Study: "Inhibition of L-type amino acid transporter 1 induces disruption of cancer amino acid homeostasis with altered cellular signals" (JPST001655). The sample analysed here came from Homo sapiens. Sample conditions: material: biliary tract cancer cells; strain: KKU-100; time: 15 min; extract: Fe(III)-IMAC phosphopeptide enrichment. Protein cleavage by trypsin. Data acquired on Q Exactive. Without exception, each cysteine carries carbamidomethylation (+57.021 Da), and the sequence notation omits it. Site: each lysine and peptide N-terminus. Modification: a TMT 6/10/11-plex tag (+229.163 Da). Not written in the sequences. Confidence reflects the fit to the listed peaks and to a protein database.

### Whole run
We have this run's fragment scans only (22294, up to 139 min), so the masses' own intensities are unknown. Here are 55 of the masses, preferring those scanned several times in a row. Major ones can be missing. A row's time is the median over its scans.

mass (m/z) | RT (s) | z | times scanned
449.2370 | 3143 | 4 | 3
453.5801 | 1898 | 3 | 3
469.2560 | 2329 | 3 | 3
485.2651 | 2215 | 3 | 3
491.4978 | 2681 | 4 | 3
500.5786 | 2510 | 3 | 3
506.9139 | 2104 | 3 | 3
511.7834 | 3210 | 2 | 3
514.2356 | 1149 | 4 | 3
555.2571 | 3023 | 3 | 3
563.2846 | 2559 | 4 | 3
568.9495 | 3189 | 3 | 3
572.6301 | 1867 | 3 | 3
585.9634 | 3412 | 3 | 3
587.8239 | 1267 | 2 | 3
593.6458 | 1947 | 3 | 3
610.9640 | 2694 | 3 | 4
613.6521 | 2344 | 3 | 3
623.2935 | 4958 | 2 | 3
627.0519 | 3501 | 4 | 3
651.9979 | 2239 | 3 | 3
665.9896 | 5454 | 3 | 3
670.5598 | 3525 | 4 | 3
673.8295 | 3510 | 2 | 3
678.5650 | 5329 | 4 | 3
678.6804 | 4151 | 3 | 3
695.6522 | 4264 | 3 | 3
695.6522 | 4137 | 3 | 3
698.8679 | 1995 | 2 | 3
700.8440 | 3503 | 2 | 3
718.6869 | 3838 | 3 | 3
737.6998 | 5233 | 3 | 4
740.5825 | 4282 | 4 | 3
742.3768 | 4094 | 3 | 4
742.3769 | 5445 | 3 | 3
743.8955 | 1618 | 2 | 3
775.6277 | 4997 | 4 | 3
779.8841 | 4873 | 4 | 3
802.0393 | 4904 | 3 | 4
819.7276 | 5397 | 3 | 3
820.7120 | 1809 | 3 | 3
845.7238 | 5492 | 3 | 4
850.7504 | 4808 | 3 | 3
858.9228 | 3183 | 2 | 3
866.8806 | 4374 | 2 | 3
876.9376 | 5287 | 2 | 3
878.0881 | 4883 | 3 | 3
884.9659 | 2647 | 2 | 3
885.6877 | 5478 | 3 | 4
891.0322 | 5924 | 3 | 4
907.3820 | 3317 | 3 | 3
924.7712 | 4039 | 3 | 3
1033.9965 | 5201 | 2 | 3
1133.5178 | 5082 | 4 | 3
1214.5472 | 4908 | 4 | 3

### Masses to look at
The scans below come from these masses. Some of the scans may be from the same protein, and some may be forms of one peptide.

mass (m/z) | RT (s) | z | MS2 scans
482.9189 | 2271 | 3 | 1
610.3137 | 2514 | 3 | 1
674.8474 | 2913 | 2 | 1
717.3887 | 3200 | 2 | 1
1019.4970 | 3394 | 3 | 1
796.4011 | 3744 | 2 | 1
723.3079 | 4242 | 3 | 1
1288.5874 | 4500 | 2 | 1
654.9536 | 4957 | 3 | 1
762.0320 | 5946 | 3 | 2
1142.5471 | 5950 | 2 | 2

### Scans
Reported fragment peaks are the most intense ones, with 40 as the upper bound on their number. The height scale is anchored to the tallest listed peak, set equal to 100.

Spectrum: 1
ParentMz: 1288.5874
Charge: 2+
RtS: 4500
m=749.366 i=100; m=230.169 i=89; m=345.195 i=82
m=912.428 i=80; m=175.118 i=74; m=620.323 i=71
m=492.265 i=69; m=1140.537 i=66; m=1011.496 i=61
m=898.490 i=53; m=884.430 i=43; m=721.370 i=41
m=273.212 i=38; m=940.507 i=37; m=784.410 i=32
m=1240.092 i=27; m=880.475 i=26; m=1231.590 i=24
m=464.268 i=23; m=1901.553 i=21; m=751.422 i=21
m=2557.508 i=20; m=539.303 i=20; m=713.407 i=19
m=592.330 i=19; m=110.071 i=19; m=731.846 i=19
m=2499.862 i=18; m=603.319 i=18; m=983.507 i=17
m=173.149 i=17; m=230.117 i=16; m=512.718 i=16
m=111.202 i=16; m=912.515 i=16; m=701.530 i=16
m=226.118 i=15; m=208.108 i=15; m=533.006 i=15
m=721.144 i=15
Assignment: DFQEYVEPGEDFPAS[+79.9663]PQRR
Confidence: 99%
Fragment matches:
ion	m/z
y_1	175.118
int PQ	226.118
whole tag	230.169
b_1	345.195
a_2	464.268
b_2	492.265
y_4-NH3	539.303
a_3	592.330
b_3	620.323
a_4	721.370
b_4	749.366
a_5	884.430
b_5	912.428
y_8-H3PO4	940.507
a_6	983.507
b_6	1011.496
b_7	1140.537

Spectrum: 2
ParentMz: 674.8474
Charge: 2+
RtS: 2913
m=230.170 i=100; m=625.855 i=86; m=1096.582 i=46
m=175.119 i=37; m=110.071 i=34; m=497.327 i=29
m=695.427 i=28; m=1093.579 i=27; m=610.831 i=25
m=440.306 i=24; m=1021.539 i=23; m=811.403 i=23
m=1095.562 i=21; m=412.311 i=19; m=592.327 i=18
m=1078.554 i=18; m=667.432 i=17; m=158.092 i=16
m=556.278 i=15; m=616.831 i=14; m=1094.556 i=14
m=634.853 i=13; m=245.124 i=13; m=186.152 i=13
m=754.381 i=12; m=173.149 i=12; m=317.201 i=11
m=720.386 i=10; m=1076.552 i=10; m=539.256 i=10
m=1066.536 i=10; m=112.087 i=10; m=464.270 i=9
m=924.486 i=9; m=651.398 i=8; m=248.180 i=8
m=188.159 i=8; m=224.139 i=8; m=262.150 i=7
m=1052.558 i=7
Assignment: PLGPTPS[+79.9663]QSR
Confidence: 95%
Fragment matches:
ion	m/z
imm R-NH3	112.087
y_1-NH3	158.092
y_1	175.119
whole tag	230.170
y_2-NH3	245.124
y_2	262.150
a_2	412.311
b_2	440.306
b_3	497.327
y_5-H3PO4	556.278
precursor-H3PO4^2	625.855
a_5	667.432
b_5	695.427
y_7-H3PO4	754.381
y_8-H3PO4	811.403
y_9-H3PO4	924.486

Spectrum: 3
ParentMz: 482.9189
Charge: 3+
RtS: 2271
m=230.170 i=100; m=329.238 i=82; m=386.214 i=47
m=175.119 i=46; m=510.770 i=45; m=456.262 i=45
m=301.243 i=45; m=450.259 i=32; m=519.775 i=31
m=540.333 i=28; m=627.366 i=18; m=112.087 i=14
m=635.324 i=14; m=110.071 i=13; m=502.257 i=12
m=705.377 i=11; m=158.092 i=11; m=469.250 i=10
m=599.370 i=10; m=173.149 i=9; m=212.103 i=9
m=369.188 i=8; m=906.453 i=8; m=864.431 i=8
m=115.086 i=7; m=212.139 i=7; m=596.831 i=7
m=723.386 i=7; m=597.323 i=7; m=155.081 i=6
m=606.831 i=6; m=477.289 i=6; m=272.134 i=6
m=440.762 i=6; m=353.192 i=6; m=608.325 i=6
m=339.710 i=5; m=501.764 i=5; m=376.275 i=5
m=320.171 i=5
Assignment: VPGGSPRT[+79.9663]PNR
Confidence: 98%
Fragment matches:
ion	m/z
imm R-NH3	112.087
int PG	155.081
y_1-NH3	158.092
y_1	175.119
int PN	212.103
whole tag	230.170
y_2-NH3	272.134
a_1	301.243
b_1	329.238
y_3-NH3	369.188
y_3	386.214
b_7^2	440.762
precursor-H3PO4^3	450.259
y_4-H3PO4	469.250
y_10-H3PO4^2	510.770
b_4	540.333
a_5	599.370
b_5	627.366

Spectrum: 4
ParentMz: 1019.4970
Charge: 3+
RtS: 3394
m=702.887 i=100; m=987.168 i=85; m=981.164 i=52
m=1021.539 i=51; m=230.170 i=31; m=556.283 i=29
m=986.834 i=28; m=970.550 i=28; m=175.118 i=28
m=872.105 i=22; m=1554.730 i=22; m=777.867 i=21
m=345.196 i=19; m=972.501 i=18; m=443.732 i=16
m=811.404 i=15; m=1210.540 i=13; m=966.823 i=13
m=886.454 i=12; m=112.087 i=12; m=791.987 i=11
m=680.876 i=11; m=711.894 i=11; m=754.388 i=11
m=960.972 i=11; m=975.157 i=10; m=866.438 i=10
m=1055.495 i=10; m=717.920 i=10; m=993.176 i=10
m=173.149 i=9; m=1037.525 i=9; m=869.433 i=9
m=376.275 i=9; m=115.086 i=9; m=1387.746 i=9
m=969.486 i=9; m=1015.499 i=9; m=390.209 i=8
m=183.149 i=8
Assignment: DGGGVRDEGPAAAGDGLGRPLGPTPS[+79.9663]QSR
Confidence: 70%
Other candidates: DGGGVRDEGPAAAGDGLGRPLGPT[+79.9663]PSQSR, probability 15%; DGGGVRDEGPAAAGDGLGRPLGPTPSQS[+79.9663]R, probability 5%
Fragment matches under the best match:
ion	m/z
imm R-NH3	112.087
y_1	175.118
whole tag	230.170
b_1	345.196
y_3	390.209
b_7^2	443.732
y_5-H3PO4	556.283
y_14-H3PO4^2	702.887
y_7-H3PO4	754.388
b_15^2	777.867
y_8-H3PO4	811.404
b_7-NH3	869.433
b_7	886.454
b_19-NH3^2	960.972
b_19^2	969.486
y_21-H3PO4^2	972.501
precursor-H3PO4^3	986.834
precursor-H3PO4^3 isotope	987.168
b_8	1015.499
y_10-H3PO4	1021.539
b_9-NH3	1055.495
b_15	1554.730

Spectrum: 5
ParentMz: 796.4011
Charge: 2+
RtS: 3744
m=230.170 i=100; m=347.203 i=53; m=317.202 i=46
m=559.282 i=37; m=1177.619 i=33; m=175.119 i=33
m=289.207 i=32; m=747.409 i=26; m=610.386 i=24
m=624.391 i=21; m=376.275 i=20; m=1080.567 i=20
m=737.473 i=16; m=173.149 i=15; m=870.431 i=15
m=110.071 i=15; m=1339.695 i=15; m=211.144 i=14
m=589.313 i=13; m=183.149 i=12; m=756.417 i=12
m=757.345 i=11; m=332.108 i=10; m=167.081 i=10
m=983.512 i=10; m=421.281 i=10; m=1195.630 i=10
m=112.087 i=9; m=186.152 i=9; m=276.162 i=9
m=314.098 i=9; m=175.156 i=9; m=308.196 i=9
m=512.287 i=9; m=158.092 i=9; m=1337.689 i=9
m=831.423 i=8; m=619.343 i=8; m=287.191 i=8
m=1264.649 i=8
Assignment: SPPLLES[+79.9663]PDATR
Confidence: 99%
Fragment matches:
ion	m/z
imm R-NH3	112.087
y_1-NH3	158.092
y_1	175.119
int PL-CO	183.149
int PL	211.144
whole tag	230.170
a_1	289.207
int PPL	308.196
b_1	317.202
y_3	347.203
int PPLL	421.281
y_5	559.282
y_11-H3PO4^2	589.313
b_4	624.391
b_5	737.473
precursor-H3PO4^2	747.409
y_7-H3PO4	757.345
y_8-H3PO4	870.431
y_9-H3PO4	983.512
y_10-H3PO4	1080.567
y_11-H3PO4	1177.619

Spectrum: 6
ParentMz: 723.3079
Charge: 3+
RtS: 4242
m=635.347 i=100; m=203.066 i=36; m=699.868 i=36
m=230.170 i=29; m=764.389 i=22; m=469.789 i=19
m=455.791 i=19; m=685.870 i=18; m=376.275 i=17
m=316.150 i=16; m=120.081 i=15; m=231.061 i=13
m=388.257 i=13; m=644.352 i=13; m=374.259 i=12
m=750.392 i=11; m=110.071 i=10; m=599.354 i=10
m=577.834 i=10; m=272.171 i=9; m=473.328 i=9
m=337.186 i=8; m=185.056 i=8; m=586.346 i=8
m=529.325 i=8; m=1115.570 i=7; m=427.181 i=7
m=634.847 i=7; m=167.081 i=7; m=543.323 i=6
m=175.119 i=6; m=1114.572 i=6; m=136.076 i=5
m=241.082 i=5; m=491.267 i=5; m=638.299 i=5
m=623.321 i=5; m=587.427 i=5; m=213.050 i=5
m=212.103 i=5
Assignment: KSTYFS[+79.9663]DEEELS[+79.9663]D
Confidence: 99%
Fragment matches:
ion	m/z
imm F	120.081
imm Y	136.076
y_2-H3PO4	203.066
whole tag	230.170
y_3-H3PO4	316.150
b_3^2	388.257
b_4^2	469.789
b_5^2	543.323
b_6-H3PO4^2	577.834
b_1	587.427
b_7-H3PO4^2	635.347
b_8-H3PO4^2	699.868
b_9-H3PO4^2	764.389

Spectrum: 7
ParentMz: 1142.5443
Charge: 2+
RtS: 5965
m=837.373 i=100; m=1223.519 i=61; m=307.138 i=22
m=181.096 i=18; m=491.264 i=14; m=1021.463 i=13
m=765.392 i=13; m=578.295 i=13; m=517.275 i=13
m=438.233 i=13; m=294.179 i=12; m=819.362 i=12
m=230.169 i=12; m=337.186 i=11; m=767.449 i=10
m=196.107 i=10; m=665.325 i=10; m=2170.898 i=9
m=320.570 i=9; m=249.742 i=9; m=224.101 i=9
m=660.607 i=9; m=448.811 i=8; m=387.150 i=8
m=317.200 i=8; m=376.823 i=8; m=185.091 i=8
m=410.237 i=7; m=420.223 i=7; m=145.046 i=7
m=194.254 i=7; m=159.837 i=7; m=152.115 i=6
Assignment: SSSSSGDPSSDPLGS[+79.9663]PTLLAL
Confidence: 80%
Other candidates: SSSSSGDPSSDPLGSPT[+79.9663]LLAL, probability 5%
Fragment matches under the best match:
ion	m/z
int PS	185.091
whole tag	230.169
b_1	317.200
int DPSS	387.150
b_3	491.264
b_4	578.295
b_5	665.325
b_7-H2O	819.362
b_7	837.373
b_9	1021.463
b_11	1223.519

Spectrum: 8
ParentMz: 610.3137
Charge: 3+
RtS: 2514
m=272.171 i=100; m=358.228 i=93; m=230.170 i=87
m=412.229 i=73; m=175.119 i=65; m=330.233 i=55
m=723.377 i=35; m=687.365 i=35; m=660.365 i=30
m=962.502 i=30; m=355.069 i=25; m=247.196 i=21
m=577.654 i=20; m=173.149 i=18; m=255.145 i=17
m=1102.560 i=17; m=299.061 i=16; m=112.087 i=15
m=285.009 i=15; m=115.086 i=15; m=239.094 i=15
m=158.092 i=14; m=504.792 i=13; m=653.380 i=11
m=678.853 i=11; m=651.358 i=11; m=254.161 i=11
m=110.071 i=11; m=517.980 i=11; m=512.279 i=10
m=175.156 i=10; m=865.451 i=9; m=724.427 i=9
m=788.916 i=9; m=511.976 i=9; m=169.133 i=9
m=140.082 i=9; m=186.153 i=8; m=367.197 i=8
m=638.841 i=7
Assignment: QPPTAAGRPVDAS[+79.9663]PR
Confidence: 99%
Fragment matches:
ion	m/z
imm R-NH3	112.087
y_1-NH3	158.092
y_1	175.119
whole tag	230.170
y_2-H2O	254.161
y_2-NH3	255.145
y_2	272.171
a_1	330.233
b_1	358.228
int PPTA	367.197
y_4-H3PO4	412.229
b_8^2	504.792
precursor-H3PO4^3	577.654
y_13-H3PO4^2	638.841
b_11-H2O^2	651.358
b_4	653.380
b_11^2	660.365
b_12-NH3^2	687.365
y_7-H3PO4	723.377

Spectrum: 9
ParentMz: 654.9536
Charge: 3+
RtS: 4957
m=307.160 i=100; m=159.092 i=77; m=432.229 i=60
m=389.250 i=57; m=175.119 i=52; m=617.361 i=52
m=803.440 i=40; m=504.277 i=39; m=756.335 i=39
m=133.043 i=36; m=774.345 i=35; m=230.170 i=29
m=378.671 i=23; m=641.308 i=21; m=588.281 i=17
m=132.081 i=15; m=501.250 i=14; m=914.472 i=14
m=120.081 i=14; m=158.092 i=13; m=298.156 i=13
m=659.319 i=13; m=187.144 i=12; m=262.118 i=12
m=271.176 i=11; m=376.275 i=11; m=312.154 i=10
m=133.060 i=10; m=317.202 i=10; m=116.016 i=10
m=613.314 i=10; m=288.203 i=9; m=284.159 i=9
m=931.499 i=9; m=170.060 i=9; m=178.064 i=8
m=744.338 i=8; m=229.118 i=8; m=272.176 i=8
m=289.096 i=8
Assignment: SDS[+79.9663]SADCQWLDTLR
Confidence: 65%
Other candidates: SDSS[+79.9663]ADCQWLDTLR, probability 30%
Fragment matches under the best match:
ion	m/z
imm C(cam)	133.043
y_1-NH3	158.092
imm W	159.092
y_1	175.119
int LD	229.118
whole tag	230.170
y_2-NH3	271.176
y_2	288.203
int CQ	289.096
b_1	317.202
y_3	389.250
b_2	432.229
b_3-H3PO4	501.250
y_4	504.277
b_4-H3PO4	588.281
y_5	617.361
b_5-H3PO4	659.319
b_6-H3PO4	774.345
y_6	803.440
y_7-NH3	914.472
y_7	931.499

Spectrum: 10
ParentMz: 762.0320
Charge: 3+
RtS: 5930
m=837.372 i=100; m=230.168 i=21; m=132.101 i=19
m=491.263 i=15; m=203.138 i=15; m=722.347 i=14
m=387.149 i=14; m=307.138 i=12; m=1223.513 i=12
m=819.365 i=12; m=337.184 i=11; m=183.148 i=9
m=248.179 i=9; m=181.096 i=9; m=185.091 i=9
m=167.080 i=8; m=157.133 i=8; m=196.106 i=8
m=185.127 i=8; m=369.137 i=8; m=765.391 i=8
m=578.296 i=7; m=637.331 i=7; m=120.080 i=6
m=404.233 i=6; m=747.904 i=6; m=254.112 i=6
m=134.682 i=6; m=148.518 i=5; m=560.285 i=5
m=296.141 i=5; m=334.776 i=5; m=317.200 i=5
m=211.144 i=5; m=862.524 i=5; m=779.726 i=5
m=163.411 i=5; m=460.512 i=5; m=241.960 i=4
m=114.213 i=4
Assignment: SSSSSGDPSSDPLGS[+79.9663]PTLLAL
Confidence: 75%
Other candidates: SSSSSGDPSSDPLGSPT[+79.9663]LLAL, probability 10%
Fragment matches under the best match:
ion	m/z
y_1	132.101
int PS-H2O	167.080
int PL-CO	183.148
int PS	185.091
y_2-H2O	185.127
y_2	203.138
int PL	211.144
whole tag	230.168
b_1	317.200
int DPSS	387.149
b_2	404.233
b_3	491.263
b_4-H2O	560.285
b_4	578.296
b_6	722.347
b_7-H2O	819.365
b_7	837.372
b_11	1223.513

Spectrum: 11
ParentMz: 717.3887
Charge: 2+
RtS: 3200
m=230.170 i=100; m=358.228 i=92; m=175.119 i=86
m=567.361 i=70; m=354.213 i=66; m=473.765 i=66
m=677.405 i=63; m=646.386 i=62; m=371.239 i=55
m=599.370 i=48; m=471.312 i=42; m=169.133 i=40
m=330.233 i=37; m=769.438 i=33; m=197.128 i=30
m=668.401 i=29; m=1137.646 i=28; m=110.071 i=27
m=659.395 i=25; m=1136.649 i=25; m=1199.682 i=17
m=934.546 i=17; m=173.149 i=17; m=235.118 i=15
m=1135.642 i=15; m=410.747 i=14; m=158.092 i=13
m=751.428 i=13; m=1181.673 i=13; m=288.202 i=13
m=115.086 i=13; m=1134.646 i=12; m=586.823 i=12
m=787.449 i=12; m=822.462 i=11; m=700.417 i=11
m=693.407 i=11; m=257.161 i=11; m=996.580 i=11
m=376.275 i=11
Assignment: QIQTS[+79.9663]PVPVR
Confidence: 99%
Fragment matches:
ion	m/z
y_1-NH3	158.092
int PV-CO	169.133
y_1	175.119
int PV	197.128
whole tag	230.170
y_2-NH3	257.161
a_1	330.233
y_3-NH3	354.213
b_1	358.228
y_3	371.239
b_2	471.312
y_5	567.361
b_3	599.370
precursor-H3PO4^2	668.401
b_4	700.417
b_5-H3PO4	769.438

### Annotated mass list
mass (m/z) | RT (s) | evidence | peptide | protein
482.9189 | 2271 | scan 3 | VPGGSPRT[+79.9663]PNR | DYNC1LI1
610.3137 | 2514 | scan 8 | QPPTAAGRPVDAS[+79.9663]PR | DYNC1LI1
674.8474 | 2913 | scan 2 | PLGPTPS[+79.9663]QSR | SLC12A2
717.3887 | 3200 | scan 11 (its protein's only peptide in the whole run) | QIQTS[+79.9663]PVPVR | LATS2 (rests on one peptide)
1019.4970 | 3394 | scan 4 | DGGGVRDEGPAAAGDGLGRPLGPTPS[+79.9663]QSR (site uncertain) | SLC12A2
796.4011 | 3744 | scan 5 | SPPLLES[+79.9663]PDATR | SNX17
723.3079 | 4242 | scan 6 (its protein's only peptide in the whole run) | KSTYFS[+79.9663]DEEELS[+79.9663]D | ZCRB1 (rests on one peptide)
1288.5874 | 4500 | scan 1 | DFQEYVEPGEDFPAS[+79.9663]PQRR | DYNC1LI1
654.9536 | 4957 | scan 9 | SDS[+79.9663]SADCQWLDTLR (site uncertain) | MAP3K20
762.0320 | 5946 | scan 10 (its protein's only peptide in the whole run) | SSSSSGDPSSDPLGS[+79.9663]PTLLAL (site uncertain) | FOSL1 (rests on one peptide)
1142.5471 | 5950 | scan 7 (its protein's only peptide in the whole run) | SSSSSGDPSSDPLGS[+79.9663]PTLLAL (site uncertain) | FOSL1 (rests on one peptide)

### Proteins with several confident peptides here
- Scans 1, 3 and 8: 3 peptides of Cytoplasmic dynein 1 light intermediate chain 1 (DYNC1LI1, Q9Y6G9). These scans cover residues 193-211 and 386-411 of its 523 residues.
- Scans 2 and 4: 2 peptides of Solute carrier family 12 member 2 (SLC12A2, P55011). These scans cover residues 52-80 of its 1212 residues.